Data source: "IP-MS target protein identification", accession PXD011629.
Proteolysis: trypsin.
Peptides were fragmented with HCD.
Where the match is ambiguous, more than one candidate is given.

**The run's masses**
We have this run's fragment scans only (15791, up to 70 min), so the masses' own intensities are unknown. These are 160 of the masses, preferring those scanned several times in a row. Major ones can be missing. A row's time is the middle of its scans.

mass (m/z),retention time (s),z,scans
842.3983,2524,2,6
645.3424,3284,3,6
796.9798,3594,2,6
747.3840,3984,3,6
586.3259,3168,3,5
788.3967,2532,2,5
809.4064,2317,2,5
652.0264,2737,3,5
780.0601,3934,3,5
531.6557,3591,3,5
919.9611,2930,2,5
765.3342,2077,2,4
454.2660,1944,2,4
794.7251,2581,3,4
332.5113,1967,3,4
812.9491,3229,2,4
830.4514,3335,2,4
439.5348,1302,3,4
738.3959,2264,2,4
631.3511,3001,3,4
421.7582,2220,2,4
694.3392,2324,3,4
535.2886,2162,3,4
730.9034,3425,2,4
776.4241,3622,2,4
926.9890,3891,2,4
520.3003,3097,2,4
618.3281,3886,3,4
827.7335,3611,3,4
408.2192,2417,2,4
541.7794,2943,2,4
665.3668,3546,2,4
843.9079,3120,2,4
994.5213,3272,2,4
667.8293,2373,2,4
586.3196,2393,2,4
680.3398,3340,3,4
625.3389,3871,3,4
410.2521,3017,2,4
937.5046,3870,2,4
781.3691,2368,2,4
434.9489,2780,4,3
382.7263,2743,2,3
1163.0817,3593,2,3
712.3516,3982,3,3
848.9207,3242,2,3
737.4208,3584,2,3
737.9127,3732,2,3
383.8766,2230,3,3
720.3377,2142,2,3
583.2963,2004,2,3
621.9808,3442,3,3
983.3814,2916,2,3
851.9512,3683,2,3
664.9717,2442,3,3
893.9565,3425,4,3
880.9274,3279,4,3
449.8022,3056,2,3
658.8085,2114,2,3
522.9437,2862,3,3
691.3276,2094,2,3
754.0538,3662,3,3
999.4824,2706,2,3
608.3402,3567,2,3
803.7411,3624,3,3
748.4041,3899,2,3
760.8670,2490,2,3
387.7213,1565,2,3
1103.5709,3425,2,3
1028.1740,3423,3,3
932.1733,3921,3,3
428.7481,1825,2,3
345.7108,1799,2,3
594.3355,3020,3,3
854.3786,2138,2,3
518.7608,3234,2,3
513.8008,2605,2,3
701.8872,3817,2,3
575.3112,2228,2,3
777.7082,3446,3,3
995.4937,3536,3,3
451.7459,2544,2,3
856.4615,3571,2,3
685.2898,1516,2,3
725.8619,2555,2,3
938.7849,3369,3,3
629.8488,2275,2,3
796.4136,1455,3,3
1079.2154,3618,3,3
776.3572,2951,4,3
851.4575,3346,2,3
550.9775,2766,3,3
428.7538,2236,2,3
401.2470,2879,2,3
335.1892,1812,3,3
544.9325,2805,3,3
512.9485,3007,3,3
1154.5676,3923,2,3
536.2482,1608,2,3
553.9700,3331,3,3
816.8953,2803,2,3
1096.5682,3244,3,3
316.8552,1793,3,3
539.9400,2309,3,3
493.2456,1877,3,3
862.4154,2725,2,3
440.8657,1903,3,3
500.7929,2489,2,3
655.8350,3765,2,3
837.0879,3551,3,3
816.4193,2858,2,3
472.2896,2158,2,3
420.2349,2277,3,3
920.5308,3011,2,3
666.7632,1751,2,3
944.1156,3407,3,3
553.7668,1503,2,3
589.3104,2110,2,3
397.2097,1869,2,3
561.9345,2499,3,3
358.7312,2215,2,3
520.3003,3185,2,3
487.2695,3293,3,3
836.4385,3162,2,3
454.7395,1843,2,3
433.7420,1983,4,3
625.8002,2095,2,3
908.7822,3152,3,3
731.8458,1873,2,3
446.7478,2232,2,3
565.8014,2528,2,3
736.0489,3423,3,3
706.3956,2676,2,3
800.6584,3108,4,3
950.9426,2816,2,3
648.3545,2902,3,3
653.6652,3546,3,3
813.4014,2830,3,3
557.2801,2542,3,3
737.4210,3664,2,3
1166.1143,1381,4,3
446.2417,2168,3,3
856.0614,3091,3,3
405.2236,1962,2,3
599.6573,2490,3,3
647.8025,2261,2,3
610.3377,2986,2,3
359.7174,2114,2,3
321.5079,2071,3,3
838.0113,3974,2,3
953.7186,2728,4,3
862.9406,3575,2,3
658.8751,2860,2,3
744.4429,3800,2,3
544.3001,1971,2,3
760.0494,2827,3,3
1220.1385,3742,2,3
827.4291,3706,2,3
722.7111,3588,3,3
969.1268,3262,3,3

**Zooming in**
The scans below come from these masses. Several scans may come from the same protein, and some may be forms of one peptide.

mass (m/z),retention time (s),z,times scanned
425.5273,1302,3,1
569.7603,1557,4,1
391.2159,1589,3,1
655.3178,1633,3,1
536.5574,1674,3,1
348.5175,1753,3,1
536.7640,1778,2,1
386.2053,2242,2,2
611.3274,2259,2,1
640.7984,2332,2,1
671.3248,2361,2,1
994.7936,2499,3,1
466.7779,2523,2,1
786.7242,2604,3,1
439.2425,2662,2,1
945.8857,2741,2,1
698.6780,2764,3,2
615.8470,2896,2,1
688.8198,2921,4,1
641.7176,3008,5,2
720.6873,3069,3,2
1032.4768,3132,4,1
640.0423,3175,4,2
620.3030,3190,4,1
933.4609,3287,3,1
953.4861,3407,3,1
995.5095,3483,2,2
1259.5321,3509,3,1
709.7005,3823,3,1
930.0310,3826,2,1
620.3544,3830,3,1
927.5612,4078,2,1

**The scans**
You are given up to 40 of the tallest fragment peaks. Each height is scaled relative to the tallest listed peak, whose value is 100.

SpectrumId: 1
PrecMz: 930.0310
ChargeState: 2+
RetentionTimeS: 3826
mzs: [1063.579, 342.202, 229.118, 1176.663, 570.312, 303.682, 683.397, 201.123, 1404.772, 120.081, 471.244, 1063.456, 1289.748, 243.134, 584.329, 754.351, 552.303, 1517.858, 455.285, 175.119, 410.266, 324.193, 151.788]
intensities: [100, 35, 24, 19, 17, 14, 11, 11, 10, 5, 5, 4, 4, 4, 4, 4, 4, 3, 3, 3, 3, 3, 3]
Fragment matches: 175.119 -> y1 | 1063.579 -> y9 | 1176.663 -> y10 | 1289.748 -> y11 | 1404.772 -> y12 | 1517.858 -> y13 | 229.118 -> b2 | 342.202 -> b3 | 455.285 -> b4 | 570.312 -> b5 | 683.397 -> b6 | 324.193 -> b3-H2O | 552.303 -> b5-H2O | 201.123 -> a2
Candidate sequences:
  EVILDLIPYESIVVTR - 90%

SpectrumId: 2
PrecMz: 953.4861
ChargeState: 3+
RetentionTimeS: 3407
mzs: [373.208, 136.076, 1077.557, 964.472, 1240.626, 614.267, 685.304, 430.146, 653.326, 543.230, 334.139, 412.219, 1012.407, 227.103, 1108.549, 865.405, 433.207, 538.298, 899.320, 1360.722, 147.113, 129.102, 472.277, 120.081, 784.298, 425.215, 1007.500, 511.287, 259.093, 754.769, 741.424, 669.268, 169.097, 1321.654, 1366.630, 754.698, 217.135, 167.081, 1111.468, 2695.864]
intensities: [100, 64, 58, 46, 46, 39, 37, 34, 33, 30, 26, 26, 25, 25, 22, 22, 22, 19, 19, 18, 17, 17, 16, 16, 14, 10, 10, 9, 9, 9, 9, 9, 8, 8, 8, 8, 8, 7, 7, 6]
Fragment matches: 147.113 -> y1 | 373.208 -> y3 | 472.277 -> y4 | 1007.500 -> y9 | 1108.549 -> y10 | 1321.654 -> y12 | 425.215 -> b4 | 538.298 -> b5 | 653.326 -> b6 | 865.405 -> b8 | 433.207 -> b8^2 | 964.472 -> b9 | 1077.557 -> b10 | 1240.626 -> b11 | 129.102 -> y1-H2O | 227.103 -> int. PE | 412.219 -> int. PSLN | 511.287 -> int. PSLNV | 120.081 -> imm F | 136.076 -> imm Y
Candidate sequences:
  SLSHIDPDVLYPSLNVTSFDSVVPEK - 99%

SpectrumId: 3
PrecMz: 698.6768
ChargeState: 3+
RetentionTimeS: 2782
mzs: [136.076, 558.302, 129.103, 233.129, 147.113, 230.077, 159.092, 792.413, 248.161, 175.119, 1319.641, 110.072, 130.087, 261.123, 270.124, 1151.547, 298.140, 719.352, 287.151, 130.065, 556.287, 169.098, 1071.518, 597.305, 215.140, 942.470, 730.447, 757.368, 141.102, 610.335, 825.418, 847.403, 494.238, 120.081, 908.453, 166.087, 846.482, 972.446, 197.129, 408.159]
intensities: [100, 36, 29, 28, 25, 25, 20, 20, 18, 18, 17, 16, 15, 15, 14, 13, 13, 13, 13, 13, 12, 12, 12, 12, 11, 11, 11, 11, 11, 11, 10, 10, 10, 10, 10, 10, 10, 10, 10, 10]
Fragment matches: 147.113 -> y1 | 558.302 -> y4 | 792.413 -> y6 | 1151.547 -> y9 | 1319.641 -> y11 | 129.103 -> y1-H2O | 130.087 -> y1-NH3 | 610.335 -> b5-H2O | 757.368 -> b6-H2O | 287.151 -> a2 | 298.140 -> int. PAE | 110.072 -> imm H | 159.092 -> imm W
Candidate sequences:
  QWLTVM(+15.99)PAEETPHPWQK - 90%

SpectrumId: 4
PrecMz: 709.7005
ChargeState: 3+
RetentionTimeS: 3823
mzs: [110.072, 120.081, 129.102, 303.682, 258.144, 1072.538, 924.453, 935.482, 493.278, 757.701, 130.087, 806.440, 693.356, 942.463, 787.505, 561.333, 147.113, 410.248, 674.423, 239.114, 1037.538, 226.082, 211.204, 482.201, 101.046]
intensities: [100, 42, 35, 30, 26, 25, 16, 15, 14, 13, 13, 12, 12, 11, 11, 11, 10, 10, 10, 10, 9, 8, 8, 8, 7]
Fragment matches: 147.113 -> y1 | 493.278 -> y4 | 693.356 -> y6 | 806.440 -> y7 | 935.482 -> y8 | 1072.538 -> y9 | 482.201 -> b4 | 942.463 -> b8 | 129.102 -> y1-H2O | 130.087 -> y1-NH3 | 258.144 -> y2-NH3 | 226.082 -> b2-H2O | 924.453 -> b8-H2O | 1037.538 -> b9-H2O | 239.114 -> int. TH | 110.072 -> imm H | 120.081 -> imm F
Candidate sequences:
  ENTHFTVLIHELAEAFQK - 90%

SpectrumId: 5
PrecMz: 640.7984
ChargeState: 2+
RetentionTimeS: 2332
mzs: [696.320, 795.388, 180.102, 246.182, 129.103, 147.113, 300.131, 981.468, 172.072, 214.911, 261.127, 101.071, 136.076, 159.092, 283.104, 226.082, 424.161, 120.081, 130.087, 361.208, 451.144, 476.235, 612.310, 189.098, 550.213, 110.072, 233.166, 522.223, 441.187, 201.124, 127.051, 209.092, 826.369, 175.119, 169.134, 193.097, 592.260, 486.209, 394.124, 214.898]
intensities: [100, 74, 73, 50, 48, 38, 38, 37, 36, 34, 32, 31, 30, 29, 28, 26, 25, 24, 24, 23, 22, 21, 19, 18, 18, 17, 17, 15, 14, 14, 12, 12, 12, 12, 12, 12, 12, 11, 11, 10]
Fragment matches: 147.113 -> y1 | 246.182 -> y2 | 361.208 -> y3 | 476.235 -> y4 | 696.320 -> y6 | 795.388 -> y7 | 981.468 -> y8 | 172.072 -> b2 | 300.131 -> b3 | 486.209 -> b4 | 129.103 -> y1-H2O | 130.087 -> y1-NH3 | 283.104 -> b3-NH3 | 394.124 -> int. YDD | 451.144 -> int. GYDD | 101.071 -> imm Q | 136.076 -> imm Y | 159.092 -> imm W
Candidate sequences:
  GNQWVGYDDVK - 99%

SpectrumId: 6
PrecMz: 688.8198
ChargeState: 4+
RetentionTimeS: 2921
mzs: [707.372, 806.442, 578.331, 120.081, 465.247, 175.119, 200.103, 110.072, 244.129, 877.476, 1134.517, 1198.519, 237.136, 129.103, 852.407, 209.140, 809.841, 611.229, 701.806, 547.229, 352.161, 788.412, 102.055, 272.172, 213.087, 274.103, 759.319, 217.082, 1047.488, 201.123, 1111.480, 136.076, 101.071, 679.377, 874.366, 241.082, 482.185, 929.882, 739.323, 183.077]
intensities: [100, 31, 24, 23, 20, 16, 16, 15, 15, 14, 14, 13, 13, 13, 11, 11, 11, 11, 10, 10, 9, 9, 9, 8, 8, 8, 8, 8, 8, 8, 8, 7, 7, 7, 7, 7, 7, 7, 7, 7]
Fragment matches: 175.119 -> y1 | 482.185 -> y3 | 611.229 -> y4 | 739.323 -> y5 | 852.407 -> y6 | 1111.480 -> y9 | 1198.519 -> y10 | 701.806 -> y12^2 | 759.319 -> y13^2 | 809.841 -> y14^2 | 874.366 -> y15^2 | 237.136 -> b2 | 352.161 -> b3 | 465.247 -> b4 | 578.331 -> b5 | 707.372 -> b6 | 806.442 -> b7 | 877.476 -> b8 | 547.229 -> y4-CH4SO | 788.412 -> y6-CH4SO | 1047.488 -> y9-CH4SO | 1134.517 -> y10-CH4SO | 929.882 -> y16-NH3^2 | 209.140 -> a2 | 679.377 -> a6 | 200.103 -> int. AQ | 217.082 -> int. TD | 274.103 -> int. TDG | 101.071 -> imm Q | 102.055 -> imm E | 110.072 -> imm H | 120.081 -> imm F
Candidate sequences:
  HVDLLEVAQETDGFSGSDLKEM(+15.99)C(+57.02)R - 99%

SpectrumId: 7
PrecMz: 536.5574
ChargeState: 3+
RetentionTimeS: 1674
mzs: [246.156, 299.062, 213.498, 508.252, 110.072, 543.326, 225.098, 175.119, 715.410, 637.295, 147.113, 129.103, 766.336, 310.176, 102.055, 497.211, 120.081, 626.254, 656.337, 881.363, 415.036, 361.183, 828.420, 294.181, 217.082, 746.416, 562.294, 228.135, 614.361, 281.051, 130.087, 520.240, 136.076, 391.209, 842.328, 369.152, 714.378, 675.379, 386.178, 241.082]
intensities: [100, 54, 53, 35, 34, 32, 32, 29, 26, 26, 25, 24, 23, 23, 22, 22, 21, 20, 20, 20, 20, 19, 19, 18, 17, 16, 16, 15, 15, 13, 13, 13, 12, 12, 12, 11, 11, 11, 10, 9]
Fragment matches: -
Candidate sequences: unassigned

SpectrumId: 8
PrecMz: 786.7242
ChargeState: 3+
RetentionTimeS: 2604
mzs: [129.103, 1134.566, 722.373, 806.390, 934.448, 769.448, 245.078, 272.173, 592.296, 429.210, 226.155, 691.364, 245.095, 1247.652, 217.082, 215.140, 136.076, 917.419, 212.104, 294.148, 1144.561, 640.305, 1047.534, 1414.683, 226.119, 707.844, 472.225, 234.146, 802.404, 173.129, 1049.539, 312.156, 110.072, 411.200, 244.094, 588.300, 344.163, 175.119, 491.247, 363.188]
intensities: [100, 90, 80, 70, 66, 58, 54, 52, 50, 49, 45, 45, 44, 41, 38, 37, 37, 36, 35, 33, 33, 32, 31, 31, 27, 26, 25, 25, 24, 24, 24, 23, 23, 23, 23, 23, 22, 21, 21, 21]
Fragment matches: 234.146 -> y2 | 363.188 -> y3 | 491.247 -> y4 | 592.296 -> y5 | 691.364 -> y6 | 806.390 -> y7 | 934.448 -> y8 | 1047.534 -> y9 | 1134.566 -> y10 | 1247.652 -> y11 | 429.210 -> b4 | 640.305 -> b6 | 129.103 -> y1-H2O | 917.419 -> y8-NH3 | 802.404 -> y14-H2O^2 | 411.200 -> b4-H2O | 272.173 -> a3 | 212.104 -> int. PN | 217.082 -> int. ES | 244.094 -> int. QD | 245.095 -> int. PM(+15.99) | 344.163 -> int. PM(+15.99)V | 472.225 -> int. PM(+15.99)VQ
Candidate sequences:
  GNKEPNPM(+15.99)VQLSIQDVTQESK - 99%

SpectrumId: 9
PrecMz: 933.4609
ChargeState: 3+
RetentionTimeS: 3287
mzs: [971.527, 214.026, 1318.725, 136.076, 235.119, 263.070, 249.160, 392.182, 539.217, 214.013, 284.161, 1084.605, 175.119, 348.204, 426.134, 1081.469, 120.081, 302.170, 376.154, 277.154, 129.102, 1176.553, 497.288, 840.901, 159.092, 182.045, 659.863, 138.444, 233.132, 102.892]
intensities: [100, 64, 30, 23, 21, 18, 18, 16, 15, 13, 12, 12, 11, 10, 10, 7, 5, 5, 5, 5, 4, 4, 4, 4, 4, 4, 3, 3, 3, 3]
Fragment matches: 175.119 -> y1 | 971.527 -> y9 | 1084.605 -> y10 | 1318.725 -> y12 | 659.863 -> y12^2 | 277.154 -> b2 | 392.182 -> b3 | 539.217 -> b4 | 249.160 -> a2 | 235.119 -> int. PH | 263.070 -> int. DM(+15.99) | 348.204 -> int. LPH | 376.154 -> int. DM(+15.99)I | 426.134 -> int. YDM(+15.99) | 136.076 -> imm Y
Candidate sequences:
  LYDM(+15.99)IADLGDDELPHIPSGIINQSR - 90%

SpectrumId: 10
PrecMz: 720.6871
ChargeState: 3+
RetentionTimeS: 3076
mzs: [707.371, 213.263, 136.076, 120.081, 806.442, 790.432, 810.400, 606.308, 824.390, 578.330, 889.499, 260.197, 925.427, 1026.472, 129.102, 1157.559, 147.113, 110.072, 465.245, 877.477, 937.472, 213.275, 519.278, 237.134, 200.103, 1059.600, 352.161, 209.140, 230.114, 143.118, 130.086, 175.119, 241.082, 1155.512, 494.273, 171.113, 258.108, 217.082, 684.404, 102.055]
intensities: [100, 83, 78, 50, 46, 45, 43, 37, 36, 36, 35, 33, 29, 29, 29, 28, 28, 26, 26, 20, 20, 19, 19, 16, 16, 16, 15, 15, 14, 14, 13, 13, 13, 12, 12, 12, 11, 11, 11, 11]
Compared with scan 6, this peptide measures about 592.21 Da lighter. The peaks in common include that scan's b2, b3, b4, b5, b6, b7 and b8. Moved by the same mass: that scan's y5 to 147.113 (y1 here), y6 to 260.197 (y2 here), y9 to 519.278 (y5 here), y10 to 606.308 (y6 here).
Fragment matches: 147.113 -> y1 | 260.197 -> y2 | 519.278 -> y5 | 606.308 -> y6 | 810.400 -> y8 | 925.427 -> y9 | 1026.472 -> y10 | 1155.512 -> y11 | 237.134 -> b2 | 352.161 -> b3 | 465.245 -> b4 | 578.330 -> b5 | 707.371 -> b6 | 806.442 -> b7 | 877.477 -> b8 | 129.102 -> y1-H2O | 130.086 -> y1-NH3 | 209.140 -> a2 | 143.118 -> int. VA-CO | 171.113 -> int. VA | 200.103 -> int. AQ | 217.082 -> int. TD | 230.114 -> int. QE-CO | 258.108 -> int. QE | 102.055 -> imm E | 110.072 -> imm H | 120.081 -> imm F
Candidate sequences:
  HVDLLEVAQETDGFSGSDLK - 99%

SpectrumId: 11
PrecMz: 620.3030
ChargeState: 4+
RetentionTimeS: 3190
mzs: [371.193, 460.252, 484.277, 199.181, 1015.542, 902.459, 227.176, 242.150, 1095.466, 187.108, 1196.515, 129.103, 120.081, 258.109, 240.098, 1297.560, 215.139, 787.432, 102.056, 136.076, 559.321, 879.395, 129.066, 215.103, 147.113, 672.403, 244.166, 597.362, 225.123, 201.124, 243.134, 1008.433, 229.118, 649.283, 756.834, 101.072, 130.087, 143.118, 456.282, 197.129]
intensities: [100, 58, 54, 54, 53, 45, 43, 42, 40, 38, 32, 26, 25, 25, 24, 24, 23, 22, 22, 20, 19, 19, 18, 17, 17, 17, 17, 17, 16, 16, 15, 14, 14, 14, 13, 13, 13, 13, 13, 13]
Fragment matches: -
Candidate sequences: no peptide assigned

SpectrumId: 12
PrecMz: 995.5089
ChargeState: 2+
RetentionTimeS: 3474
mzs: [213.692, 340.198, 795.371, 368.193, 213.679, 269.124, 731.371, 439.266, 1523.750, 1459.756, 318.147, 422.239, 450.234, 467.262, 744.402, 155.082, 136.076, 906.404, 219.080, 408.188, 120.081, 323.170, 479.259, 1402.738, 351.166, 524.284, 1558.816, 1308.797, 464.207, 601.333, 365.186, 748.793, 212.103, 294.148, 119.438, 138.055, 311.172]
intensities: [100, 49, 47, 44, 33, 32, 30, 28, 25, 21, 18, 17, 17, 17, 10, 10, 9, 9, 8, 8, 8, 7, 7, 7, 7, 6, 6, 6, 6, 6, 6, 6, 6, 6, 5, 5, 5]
Fragment matches: 294.148 -> y2 | 365.186 -> y3 | 795.371 -> y7 | 1523.750 -> y14 | 155.082 -> b2 | 269.124 -> b3 | 368.193 -> b4 | 467.262 -> b5 | 524.284 -> b6 | 731.371 -> y7-CH4SO | 906.404 -> y8-NH3 | 1402.738 -> y13-CH4SO | 1459.756 -> y14-CH4SO | 351.166 -> b4-NH3 | 450.234 -> b5-NH3 | 340.198 -> a4 | 439.266 -> a5 | 311.172 -> int. PNV | 318.147 -> int. GPY | 120.081 -> imm F | 136.076 -> imm Y
Candidate sequences:
  GPNVVGPYGLLQPFADAM(+15.99)K - 90%

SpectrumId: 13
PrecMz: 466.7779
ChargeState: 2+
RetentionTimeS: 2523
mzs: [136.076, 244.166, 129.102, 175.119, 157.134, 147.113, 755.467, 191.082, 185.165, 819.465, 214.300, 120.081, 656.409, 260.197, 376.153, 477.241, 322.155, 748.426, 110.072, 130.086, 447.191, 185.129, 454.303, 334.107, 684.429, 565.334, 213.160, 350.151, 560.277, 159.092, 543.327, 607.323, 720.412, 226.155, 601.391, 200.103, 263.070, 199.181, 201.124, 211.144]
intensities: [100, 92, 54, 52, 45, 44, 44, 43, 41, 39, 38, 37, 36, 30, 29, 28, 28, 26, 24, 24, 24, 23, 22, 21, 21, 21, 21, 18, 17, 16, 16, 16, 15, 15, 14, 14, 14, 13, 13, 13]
Fragment matches: 147.113 -> y1 | 260.197 -> y2 | 601.391 -> y5 | 748.426 -> y6 | 819.465 -> y7 | 185.129 -> b2 | 447.191 -> b4 | 560.277 -> b5 | 129.102 -> y1-H2O | 130.086 -> y1-NH3 | 684.429 -> y6-CH4SO | 755.467 -> y7-CH4SO | 157.134 -> a2 | 334.107 -> int. AM(+15.99)D | 376.153 -> int. M(+15.99)DL
Candidate sequences:
  IAM(+15.99)DLILK - 99%

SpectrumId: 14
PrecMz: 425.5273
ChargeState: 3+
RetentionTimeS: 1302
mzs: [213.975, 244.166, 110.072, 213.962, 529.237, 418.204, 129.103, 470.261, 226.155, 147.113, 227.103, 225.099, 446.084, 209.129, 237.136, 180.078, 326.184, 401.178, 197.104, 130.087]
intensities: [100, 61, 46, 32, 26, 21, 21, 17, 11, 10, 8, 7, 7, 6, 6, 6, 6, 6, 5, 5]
Fragment matches: 147.113 -> y1 | 244.166 -> y2 | 470.261 -> y4 | 401.178 -> b3 | 529.237 -> b4 | 129.103 -> y1-H2O | 130.087 -> y1-NH3 | 226.155 -> y2-H2O
Candidate sequences:
  RDEQM(+15.99)EPEPK - 99%

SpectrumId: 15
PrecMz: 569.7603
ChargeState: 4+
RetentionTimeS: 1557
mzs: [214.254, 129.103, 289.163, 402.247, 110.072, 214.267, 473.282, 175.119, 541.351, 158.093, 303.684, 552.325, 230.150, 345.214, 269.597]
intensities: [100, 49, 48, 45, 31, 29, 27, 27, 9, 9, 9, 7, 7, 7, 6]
Fragment matches: 175.119 -> y1 | 289.163 -> y3 | 402.247 -> y4 | 473.282 -> y5 | 230.150 -> b2 | 158.093 -> y1-NH3
Candidate sequences:
  TKPQGDQDTGKEADDGC(+57.02)ALGGR - 60%

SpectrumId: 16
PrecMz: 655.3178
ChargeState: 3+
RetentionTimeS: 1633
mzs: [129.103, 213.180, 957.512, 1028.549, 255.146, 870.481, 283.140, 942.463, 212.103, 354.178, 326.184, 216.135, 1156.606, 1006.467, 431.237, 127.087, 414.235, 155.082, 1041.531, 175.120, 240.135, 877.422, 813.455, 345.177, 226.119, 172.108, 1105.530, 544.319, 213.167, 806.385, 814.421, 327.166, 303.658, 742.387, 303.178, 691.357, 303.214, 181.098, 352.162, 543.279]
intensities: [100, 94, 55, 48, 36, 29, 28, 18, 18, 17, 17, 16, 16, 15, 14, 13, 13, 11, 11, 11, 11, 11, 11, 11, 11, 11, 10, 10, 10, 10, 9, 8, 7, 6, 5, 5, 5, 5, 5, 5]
Fragment matches: 175.120 -> y1 | 303.178 -> y2 | 431.237 -> y3 | 544.319 -> y4 | 691.357 -> y5 | 806.385 -> y6 | 877.422 -> y7 | 1006.467 -> y8 | 1105.530 -> y9 | 216.135 -> b2 | 345.177 -> b3 | 742.387 -> y6-CH4SO | 942.463 -> y8-CH4SO | 1041.531 -> y9-CH4SO | 327.166 -> b3-H2O
Candidate sequences:
  SKEEQEKVEADM(+15.99)IQQR - 99%

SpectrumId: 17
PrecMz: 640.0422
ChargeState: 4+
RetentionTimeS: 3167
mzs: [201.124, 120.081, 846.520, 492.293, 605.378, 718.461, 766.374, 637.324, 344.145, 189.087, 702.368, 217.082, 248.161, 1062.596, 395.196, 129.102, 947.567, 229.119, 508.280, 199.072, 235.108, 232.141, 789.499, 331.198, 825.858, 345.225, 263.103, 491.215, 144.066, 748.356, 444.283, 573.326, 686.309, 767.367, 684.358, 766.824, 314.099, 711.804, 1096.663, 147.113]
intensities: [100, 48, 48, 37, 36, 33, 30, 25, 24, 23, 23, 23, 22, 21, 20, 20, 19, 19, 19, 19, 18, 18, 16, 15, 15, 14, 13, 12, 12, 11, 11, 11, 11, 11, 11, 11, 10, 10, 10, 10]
Fragment matches: 147.113 -> y1 | 248.161 -> y2 | 395.196 -> y3 | 508.280 -> y4 | 637.324 -> y5 | 766.374 -> y6 | 229.119 -> b2 | 344.145 -> b3 | 491.215 -> b4 | 686.309 -> b11^2 | 129.102 -> y1-H2O | 331.198 -> y3-CH4SO | 444.283 -> y4-CH4SO | 573.326 -> y5-CH4SO | 702.368 -> y6-CH4SO | 748.356 -> y6-H2O | 201.124 -> a2 | 235.108 -> int. DF-CO | 263.103 -> int. DF | 120.081 -> imm F
Candidate sequences:
  DIDFLKEEEHDC(+57.02)FLEEIM(+15.99)TK - 99%

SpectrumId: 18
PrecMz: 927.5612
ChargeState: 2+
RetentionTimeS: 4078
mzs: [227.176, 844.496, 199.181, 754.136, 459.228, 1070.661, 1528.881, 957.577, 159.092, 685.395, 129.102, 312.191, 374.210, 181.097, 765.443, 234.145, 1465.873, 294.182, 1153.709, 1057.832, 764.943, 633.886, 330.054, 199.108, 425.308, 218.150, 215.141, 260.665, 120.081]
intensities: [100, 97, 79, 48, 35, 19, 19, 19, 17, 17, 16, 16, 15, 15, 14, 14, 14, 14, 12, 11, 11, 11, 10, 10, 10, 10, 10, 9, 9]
Fragment matches: 234.145 -> y2 | 844.496 -> y7 | 957.577 -> y8 | 1070.661 -> y9 | 1528.881 -> y13 | 764.943 -> y13^2 | 227.176 -> b2 | 129.102 -> y1-H2O | 199.181 -> a2 | 181.097 -> int. PT-H2O | 199.108 -> int. PT | 215.141 -> int. TI | 294.182 -> int. PTI-H2O | 312.191 -> int. PTI | 374.210 -> int. IM(+15.99)L | 459.228 -> int. PTIM(+15.99) | 685.395 -> int. PTIM(+15.99)LL | 159.092 -> imm W | 765.443 -> y13^2 M+1
Candidate sequences:
  LIVPTIM(+15.99)LLPLTWLSK - 90%

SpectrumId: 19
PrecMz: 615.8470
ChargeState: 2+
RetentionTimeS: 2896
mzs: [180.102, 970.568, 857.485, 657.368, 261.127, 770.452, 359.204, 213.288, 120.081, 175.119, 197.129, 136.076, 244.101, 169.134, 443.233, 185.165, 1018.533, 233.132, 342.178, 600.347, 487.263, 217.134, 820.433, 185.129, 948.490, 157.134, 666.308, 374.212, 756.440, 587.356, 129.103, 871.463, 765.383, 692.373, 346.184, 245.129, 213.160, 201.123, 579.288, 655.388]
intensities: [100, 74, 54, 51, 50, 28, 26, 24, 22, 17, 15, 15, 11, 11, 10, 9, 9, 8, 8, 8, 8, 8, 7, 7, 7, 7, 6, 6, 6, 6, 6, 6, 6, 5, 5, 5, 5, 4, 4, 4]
Fragment matches: 175.119 -> y1 | 359.204 -> y3 | 487.263 -> y4 | 600.347 -> y5 | 657.368 -> y6 | 770.452 -> y7 | 857.485 -> y8 | 970.568 -> y9 | 261.127 -> b2 | 374.212 -> b3 | 342.178 -> y3-NH3 | 197.129 -> b2-CH4SO | 443.233 -> b4-H2O | 233.132 -> a2 | 201.123 -> int. LS
Candidate sequences:
  LM(+15.99)LSLGLQPSR - 99%

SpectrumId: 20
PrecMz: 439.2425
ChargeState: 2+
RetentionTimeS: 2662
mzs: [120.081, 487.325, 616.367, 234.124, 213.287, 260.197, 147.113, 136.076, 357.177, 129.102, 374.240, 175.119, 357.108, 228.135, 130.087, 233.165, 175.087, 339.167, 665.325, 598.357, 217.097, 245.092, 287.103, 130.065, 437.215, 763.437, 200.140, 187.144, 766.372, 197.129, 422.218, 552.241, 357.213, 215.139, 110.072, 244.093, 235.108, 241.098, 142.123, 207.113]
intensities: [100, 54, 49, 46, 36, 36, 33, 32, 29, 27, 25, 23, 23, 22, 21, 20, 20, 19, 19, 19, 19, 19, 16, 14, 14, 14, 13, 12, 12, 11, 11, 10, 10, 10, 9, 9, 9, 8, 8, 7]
Fragment matches: 147.113 -> y1 | 260.197 -> y2 | 374.240 -> y3 | 487.325 -> y4 | 616.367 -> y5 | 763.437 -> y6 | 129.102 -> y1-H2O | 130.087 -> y1-NH3 | 357.213 -> y3-NH3 | 598.357 -> y5-H2O | 245.092 -> b2-NH3 | 234.124 -> a2 | 200.140 -> int. LN-CO | 228.135 -> int. LN | 339.167 -> int. ELN-H2O | 357.177 -> int. ELN | 120.081 -> imm F
Candidate sequences:
  NFELNLK - 99%

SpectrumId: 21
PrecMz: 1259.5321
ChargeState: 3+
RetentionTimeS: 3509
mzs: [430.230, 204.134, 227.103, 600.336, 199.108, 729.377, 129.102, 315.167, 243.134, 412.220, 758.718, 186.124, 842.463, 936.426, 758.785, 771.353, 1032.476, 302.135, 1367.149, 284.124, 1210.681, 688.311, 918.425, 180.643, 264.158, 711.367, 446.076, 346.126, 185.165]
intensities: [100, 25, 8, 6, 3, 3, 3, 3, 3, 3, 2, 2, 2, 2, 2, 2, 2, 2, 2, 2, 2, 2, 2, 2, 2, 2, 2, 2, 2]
Fragment matches: 204.134 -> y2 | 430.230 -> y4 | 600.336 -> y6 | 729.377 -> y7 | 842.463 -> y8 | 688.311 -> b7 | 936.426 -> b9 | 129.102 -> y1-H2O | 186.124 -> y2-H2O | 315.167 -> y3-H2O | 412.220 -> y4-H2O | 711.367 -> y7-H2O | 771.353 -> b8-H2O | 918.425 -> b9-H2O | 199.108 -> int. PE-CO | 227.103 -> int. PE | 243.134 -> int. LE | 284.124 -> int. PEG
Candidate sequences:
  SSGDVLETFNFLENADDSDEDEENDM(+15.99)IEGIPEGK - 60%

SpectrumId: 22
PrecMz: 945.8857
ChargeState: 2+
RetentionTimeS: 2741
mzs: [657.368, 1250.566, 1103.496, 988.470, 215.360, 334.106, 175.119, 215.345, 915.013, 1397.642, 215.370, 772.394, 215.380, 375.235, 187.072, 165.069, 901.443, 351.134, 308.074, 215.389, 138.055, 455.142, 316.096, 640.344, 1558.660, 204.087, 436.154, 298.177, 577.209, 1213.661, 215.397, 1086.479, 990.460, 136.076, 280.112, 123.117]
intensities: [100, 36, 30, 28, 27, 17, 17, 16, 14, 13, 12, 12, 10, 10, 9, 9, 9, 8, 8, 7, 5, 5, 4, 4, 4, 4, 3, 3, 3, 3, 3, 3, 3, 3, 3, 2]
Fragment matches: 175.119 -> y1 | 375.235 -> y3 | 657.368 -> y6 | 772.394 -> y7 | 901.443 -> y8 | 988.470 -> y9 | 1103.496 -> y10 | 1250.566 -> y11 | 1397.642 -> y12 | 187.072 -> b2 | 334.106 -> b3 | 640.344 -> y6-NH3 | 1086.479 -> y10-NH3 | 316.096 -> b3-H2O | 577.209 -> b5-CH4SO | 308.074 -> int. M(+15.99)C(+57.02) | 455.142 -> int. M(+15.99)C(+57.02)F
Candidate sequences:
  GEM(+15.99)C(+57.02)FFDSEDPANSLR - 99%

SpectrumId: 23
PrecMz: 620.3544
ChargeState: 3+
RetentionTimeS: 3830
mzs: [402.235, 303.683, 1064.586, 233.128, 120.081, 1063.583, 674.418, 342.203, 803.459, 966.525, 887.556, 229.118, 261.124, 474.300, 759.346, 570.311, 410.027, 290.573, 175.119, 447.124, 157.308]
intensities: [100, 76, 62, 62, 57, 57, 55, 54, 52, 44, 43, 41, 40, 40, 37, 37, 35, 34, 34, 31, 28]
Same neutral mass as scan 1, at another charge and at about the same time. The peaks in common include scan 1's b2, b3, b5, y1 and y9.
Fragment matches: 175.119 -> y1 | 474.300 -> y4 | 674.418 -> y6 | 803.459 -> y7 | 402.235 -> y7^2 | 966.525 -> y8 | 1063.583 -> y9 | 229.118 -> b2 | 342.203 -> b3 | 570.311 -> b5 | 233.128 -> int. PY-CO | 261.124 -> int. PY | 1064.586 -> y9 M+1
Candidate sequences:
  EVILDLIPYESIVVTR - 99%

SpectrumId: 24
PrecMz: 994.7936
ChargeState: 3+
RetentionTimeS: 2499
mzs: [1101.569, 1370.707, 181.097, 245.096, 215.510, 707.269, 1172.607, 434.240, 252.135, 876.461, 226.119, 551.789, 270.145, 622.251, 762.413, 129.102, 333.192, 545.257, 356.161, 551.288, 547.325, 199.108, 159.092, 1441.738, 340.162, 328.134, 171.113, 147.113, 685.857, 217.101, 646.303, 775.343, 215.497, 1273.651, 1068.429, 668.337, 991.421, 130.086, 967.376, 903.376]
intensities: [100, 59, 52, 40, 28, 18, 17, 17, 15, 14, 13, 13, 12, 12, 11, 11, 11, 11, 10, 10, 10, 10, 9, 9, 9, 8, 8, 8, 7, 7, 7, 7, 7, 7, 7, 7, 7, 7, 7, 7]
Fragment matches: 147.113 -> y1 | 333.192 -> y2 | 434.240 -> y3 | 547.325 -> y4 | 762.413 -> y6 | 876.461 -> y7 | 1101.569 -> y9 | 551.288 -> y9^2 | 1172.607 -> y10 | 1273.651 -> y11 | 1370.707 -> y12 | 685.857 -> y12^2 | 1441.738 -> y13 | 245.096 -> b2 | 622.251 -> b5 | 967.376 -> b8 | 1068.429 -> b9 | 129.102 -> y1-H2O | 130.086 -> y1-NH3 | 181.097 -> b2-CH4SO | 328.134 -> b3-H2O | 903.376 -> b8-CH4SO | 217.101 -> a2 | 171.113 -> int. PT-CO | 199.108 -> int. PT | 226.119 -> int. PQ | 252.135 -> int. APT-H2O | 270.145 -> int. APT | 340.162 -> int. PQN | 668.337 -> int. PQNSQL | 159.092 -> imm W | 551.789 -> y9^2 M+1
Candidate sequences:
  M(+15.99)PTFESEETKDTEAPTAPQNSQLTWK - 99%

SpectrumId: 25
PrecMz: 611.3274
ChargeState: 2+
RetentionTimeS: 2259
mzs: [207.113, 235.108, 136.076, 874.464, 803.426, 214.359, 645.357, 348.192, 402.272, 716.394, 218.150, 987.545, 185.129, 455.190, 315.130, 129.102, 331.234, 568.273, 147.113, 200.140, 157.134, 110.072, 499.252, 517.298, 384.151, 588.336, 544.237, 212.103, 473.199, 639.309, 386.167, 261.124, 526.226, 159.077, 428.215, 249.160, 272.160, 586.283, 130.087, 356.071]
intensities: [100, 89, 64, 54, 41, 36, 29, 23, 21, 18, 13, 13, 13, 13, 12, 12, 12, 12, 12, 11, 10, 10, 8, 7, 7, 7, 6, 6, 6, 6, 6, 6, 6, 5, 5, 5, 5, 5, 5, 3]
Fragment matches: 147.113 -> y1 | 218.150 -> y2 | 331.234 -> y3 | 402.272 -> y4 | 517.298 -> y5 | 588.336 -> y6 | 645.357 -> y7 | 716.394 -> y8 | 803.426 -> y9 | 874.464 -> y10 | 987.545 -> y11 | 235.108 -> b2 | 348.192 -> b3 | 129.102 -> y1-H2O | 130.087 -> y1-NH3 | 200.140 -> y2-H2O | 207.113 -> a2 | 157.134 -> int. IA-CO | 159.077 -> int. AS | 185.129 -> int. IA | 272.160 -> int. IAS | 315.130 -> int. AGAD | 136.076 -> imm Y
Candidate sequences:
  AYIASAGADALAK - 99%

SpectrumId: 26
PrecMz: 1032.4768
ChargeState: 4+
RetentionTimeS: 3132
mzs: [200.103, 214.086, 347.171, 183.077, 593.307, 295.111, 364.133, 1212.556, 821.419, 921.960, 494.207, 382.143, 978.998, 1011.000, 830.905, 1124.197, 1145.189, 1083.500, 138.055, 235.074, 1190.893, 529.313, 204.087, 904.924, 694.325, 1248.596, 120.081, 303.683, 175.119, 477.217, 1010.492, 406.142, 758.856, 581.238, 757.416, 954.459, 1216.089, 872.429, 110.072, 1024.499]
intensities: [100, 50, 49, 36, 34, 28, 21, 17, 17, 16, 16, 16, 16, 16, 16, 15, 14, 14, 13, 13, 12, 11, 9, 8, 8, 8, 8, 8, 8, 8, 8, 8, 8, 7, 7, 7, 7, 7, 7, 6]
Fragment matches: 175.119 -> y1 | 593.307 -> y5 | 821.419 -> y7 | 830.905 -> y15^2 | 200.103 -> b2 | 347.171 -> b3 | 529.313 -> y5-CH4SO | 757.416 -> y7-CH4SO | 183.077 -> b2-NH3 | 494.207 -> int. QFMS | 110.072 -> imm H | 120.081 -> imm F
Candidate sequences:
  AQFMSLWDGLDTDHSC(+57.02)QVIVM(+31.99)GATNRPQDLDSAIM(+15.99)R - 40%

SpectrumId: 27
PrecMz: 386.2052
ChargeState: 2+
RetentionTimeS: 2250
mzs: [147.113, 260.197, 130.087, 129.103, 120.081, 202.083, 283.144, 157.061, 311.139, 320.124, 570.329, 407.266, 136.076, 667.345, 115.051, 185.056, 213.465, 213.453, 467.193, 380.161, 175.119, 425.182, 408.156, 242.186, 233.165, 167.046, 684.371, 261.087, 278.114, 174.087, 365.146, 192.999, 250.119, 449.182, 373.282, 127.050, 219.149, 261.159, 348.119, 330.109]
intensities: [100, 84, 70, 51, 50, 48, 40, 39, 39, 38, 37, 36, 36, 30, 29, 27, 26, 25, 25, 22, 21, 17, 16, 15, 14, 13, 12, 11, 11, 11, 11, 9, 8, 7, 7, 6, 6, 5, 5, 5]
Fragment matches: -
Candidate sequences: unknown

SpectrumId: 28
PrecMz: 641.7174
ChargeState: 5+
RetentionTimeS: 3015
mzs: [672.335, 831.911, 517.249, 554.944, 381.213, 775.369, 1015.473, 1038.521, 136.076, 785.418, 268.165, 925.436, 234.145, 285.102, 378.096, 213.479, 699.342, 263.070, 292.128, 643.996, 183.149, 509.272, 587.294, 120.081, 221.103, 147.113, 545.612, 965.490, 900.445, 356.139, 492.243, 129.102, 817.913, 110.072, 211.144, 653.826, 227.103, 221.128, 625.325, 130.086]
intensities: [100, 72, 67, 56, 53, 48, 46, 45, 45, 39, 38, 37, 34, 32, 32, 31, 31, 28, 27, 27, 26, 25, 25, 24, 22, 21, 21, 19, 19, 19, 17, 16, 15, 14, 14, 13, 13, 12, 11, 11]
Fragment matches: 147.113 -> y1 | 234.145 -> y2 | 381.213 -> y3 | 509.272 -> y4 | 672.335 -> y5 | 785.418 -> y6 | 900.445 -> y7 | 1015.473 -> y8 | 285.102 -> b2 | 356.139 -> b3 | 653.826 -> b12^2 | 775.369 -> b14^2 | 517.249 -> b14^3 | 831.911 -> b15^2 | 554.944 -> b15^3 | 587.294 -> b16^3 | 965.490 -> b18^2 | 643.996 -> b18^3 | 129.102 -> y1-H2O | 130.086 -> y1-NH3 | 492.243 -> y4-NH3 | 221.103 -> b2-CH4SO | 183.149 -> int. LP-CO | 211.144 -> int. LP | 263.070 -> int. M(+15.99)D | 268.165 -> int. PLG | 292.128 -> int. YQ | 378.096 -> int. M(+15.99)DD | 110.072 -> imm H | 120.081 -> imm F | 136.076 -> imm Y
Candidate sequences:
  M(+15.99)HAAYIRPGGVHQDLPLGLM(+15.99)DDIYQFSK - 99%

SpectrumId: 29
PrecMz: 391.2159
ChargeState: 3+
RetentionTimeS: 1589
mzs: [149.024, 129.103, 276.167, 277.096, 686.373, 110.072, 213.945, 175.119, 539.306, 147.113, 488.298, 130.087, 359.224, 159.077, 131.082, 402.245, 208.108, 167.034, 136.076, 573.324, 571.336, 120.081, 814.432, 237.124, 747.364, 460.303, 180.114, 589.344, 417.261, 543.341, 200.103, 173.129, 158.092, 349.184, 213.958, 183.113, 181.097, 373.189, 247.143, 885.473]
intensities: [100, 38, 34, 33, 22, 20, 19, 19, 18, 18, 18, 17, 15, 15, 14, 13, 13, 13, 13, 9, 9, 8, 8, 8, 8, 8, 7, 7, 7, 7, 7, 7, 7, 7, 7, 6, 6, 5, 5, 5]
Fragment matches: 175.119 -> y1 | 402.245 -> y3 | 539.306 -> y4 | 686.373 -> y5 | 814.432 -> y6 | 885.473 -> y7 | 158.092 -> y1-NH3 | 110.072 -> imm H | 120.081 -> imm F
Candidate sequences:
  KSAAQFHNLR - 99%

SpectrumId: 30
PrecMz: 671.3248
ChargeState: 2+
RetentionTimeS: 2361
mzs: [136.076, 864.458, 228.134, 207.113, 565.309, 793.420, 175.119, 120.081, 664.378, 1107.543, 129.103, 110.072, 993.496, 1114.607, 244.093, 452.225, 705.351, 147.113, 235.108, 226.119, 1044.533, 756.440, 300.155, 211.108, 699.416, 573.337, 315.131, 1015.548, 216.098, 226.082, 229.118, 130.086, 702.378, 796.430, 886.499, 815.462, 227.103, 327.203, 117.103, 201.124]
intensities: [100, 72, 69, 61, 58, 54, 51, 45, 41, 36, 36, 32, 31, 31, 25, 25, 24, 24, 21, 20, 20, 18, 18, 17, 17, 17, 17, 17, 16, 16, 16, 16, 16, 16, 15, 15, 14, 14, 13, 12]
Fragment matches: 175.119 -> y1 | 452.225 -> y3 | 565.309 -> y4 | 664.378 -> y5 | 793.420 -> y6 | 864.458 -> y7 | 993.496 -> y8 | 1107.543 -> y9 | 235.108 -> b2 | 207.113 -> a2 | 201.124 -> int. EV-CO | 211.108 -> int. EV-H2O | 216.098 -> int. NE-CO | 226.082 -> int. NE-H2O | 229.118 -> int. EV | 244.093 -> int. NE | 300.155 -> int. AEV | 315.131 -> int. NEA | 136.076 -> imm Y
Candidate sequences:
  AYNEAEVLYNR - 99%

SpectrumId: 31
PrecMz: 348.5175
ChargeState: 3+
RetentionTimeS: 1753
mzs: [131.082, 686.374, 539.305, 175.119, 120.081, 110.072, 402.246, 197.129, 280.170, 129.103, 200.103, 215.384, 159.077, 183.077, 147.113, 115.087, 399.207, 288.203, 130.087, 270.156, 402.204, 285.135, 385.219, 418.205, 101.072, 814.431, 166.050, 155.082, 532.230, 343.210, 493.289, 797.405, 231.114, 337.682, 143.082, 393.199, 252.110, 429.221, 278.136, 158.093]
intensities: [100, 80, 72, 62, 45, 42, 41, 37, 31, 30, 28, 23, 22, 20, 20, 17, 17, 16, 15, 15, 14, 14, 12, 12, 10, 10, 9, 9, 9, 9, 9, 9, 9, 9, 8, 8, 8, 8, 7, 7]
Against scan 29, this peptide measures about 128.10 Da lighter. The peaks in common include that scan's y1, y3, y4, y5 and y6.
Fragment matches: 175.119 -> y1 | 288.203 -> y2 | 402.246 -> y3 | 539.305 -> y4 | 270.156 -> y4^2 | 686.374 -> y5 | 814.431 -> y6 | 159.077 -> b2 | 158.093 -> y1-NH3 | 385.219 -> y3-NH3 | 797.405 -> y6-NH3 | 399.207 -> y6-NH3^2 | 131.082 -> a2 | 115.087 -> int. AA-CO | 143.082 -> int. AA | 200.103 -> int. AQ | 252.110 -> int. HN | 285.135 -> int. FH | 101.072 -> imm Q | 110.072 -> imm H | 120.081 -> imm F
Candidate sequences:
  SAAQFHNLR - 99%

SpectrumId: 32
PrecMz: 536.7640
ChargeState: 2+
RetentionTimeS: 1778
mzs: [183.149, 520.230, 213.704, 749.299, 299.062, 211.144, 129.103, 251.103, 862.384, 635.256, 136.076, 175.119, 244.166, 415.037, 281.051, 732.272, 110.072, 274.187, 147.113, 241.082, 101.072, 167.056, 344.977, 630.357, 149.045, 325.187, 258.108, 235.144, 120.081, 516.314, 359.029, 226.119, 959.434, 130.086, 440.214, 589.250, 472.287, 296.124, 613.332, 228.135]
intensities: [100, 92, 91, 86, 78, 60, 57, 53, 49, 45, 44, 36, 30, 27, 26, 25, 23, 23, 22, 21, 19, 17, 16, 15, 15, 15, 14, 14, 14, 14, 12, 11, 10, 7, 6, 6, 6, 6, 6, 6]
Fragment matches: 175.119 -> y1 | 520.230 -> y5 | 635.256 -> y6 | 749.299 -> y7 | 862.384 -> y8 | 959.434 -> y9 | 211.144 -> b2 | 732.272 -> y7-NH3 | 183.149 -> a2 | 228.135 -> int. LN | 325.187 -> int. PLN | 440.214 -> int. PLNN(+0.98)
Candidate sequences:
  IPLNN(+0.98)GAGC(+57.02)R - 99%

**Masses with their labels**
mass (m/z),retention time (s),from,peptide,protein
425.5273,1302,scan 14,RDEQM(+15.99)EPEPK,PTCD1
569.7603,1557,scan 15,TKPQGDQDTGKEADDGC(+57.02)ALGGR (uncertain),"PTCD1, if the peptide is right"
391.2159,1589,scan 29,KSAAQFHNLR,PTCD1
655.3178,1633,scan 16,SKEEQEKVEADM(+15.99)IQQR,MRPS5
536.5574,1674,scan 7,no label,-
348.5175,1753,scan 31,SAAQFHNLR,PTCD1
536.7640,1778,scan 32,IPLNN(+0.98)GAGC(+57.02)R,ERGIC1
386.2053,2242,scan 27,no label,-
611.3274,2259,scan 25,AYIASAGADALAK,STRN3
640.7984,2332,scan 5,GNQWVGYDDVK,CHI3L2
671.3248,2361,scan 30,AYNEAEVLYNR,SMC6
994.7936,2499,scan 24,M(+15.99)PTFESEETKDTEAPTAPQNSQLTWK,STRN3
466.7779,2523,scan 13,IAM(+15.99)DLILK,SMC6
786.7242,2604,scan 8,GNKEPNPM(+15.99)VQLSIQDVTQESK,ESYT1
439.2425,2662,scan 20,NFELNLK,PTCD1
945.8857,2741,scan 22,GEM(+15.99)C(+57.02)FFDSEDPANSLR,ITM2A
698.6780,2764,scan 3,QWLTVM(+15.99)PAEETPHPWQK,PTCD1
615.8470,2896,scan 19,LM(+15.99)LSLGLQPSR,PTCD1
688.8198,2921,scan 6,HVDLLEVAQETDGFSGSDLKEM(+15.99)C(+57.02)R,ATAD1
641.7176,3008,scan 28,M(+15.99)HAAYIRPGGVHQDLPLGLM(+15.99)DDIYQFSK,NDUFS2
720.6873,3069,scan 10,HVDLLEVAQETDGFSGSDLK,ATAD1
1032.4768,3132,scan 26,AQFMSLWDGLDTDHSC(+57.02)QVIVM(+31.99)GATNRPQDLDSAIM(+15.99)R (only a guess),"ATAD1, if the peptide is right"
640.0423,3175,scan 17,DIDFLKEEEHDC(+57.02)FLEEIM(+15.99)TK,IMPDH2
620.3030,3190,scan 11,no label,-
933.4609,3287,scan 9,LYDM(+15.99)IADLGDDELPHIPSGIINQSR,STRN3
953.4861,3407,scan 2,SLSHIDPDVLYPSLNVTSFDSVVPEK,ALG2
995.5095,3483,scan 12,GPNVVGPYGLLQPFADAM(+15.99)K,MT-ND1
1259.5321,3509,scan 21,SSGDVLETFNFLENADDSDEDEENDM(+15.99)IEGIPEGK (uncertain),"STRN3, if the peptide is right"
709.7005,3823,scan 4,ENTHFTVLIHELAEAFQK,CHI3L2
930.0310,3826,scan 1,EVILDLIPYESIVVTR,QSOX2
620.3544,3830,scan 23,EVILDLIPYESIVVTR,QSOX2
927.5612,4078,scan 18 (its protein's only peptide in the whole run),LIVPTIM(+15.99)LLPLTWLSK,MT-ND4 (rests on one peptide)

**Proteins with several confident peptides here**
- Scans 3, 14, 19, 20, 29 and 31: 6 peptides of Pentatricopeptide repeat-containing protein 1, mitochondrial (PTCD1, O75127, Homo sapiens). These scans cover residues 104-113, 118-127, 242-248, 309-319 and 660-676 of its 700 residues. Scan 15 may belong here too.
- Scans 4 and 5: 2 peptides of Chitinase-3-like protein 2 (CHI3L2, Q15782, Homo sapiens). These scans cover residues 151-168 and 330-340 of its 390 residues.
- Scans 6 and 10: 2 peptides of Outer mitochondrial transmembrane helix translocase (ATAD1, Q8NBU5, Homo sapiens). These scans cover residues 281-304 of its 361 residues. Scan 26 may belong here too.
- Scans 9, 24 and 25: 3 peptides of Striatin-3 (STRN3, Q13033, Homo sapiens). These scans cover residues 148-173, 373-397 and 782-794 of its 797 residues. Scan 21 may belong here too.
- Scans 13 and 30: 2 peptides of Structural maintenance of chromosomes protein 6 (SMC6, Q96SB8, Homo sapiens). These scans cover residues 359-369 and 1028-1035 of its 1091 residues.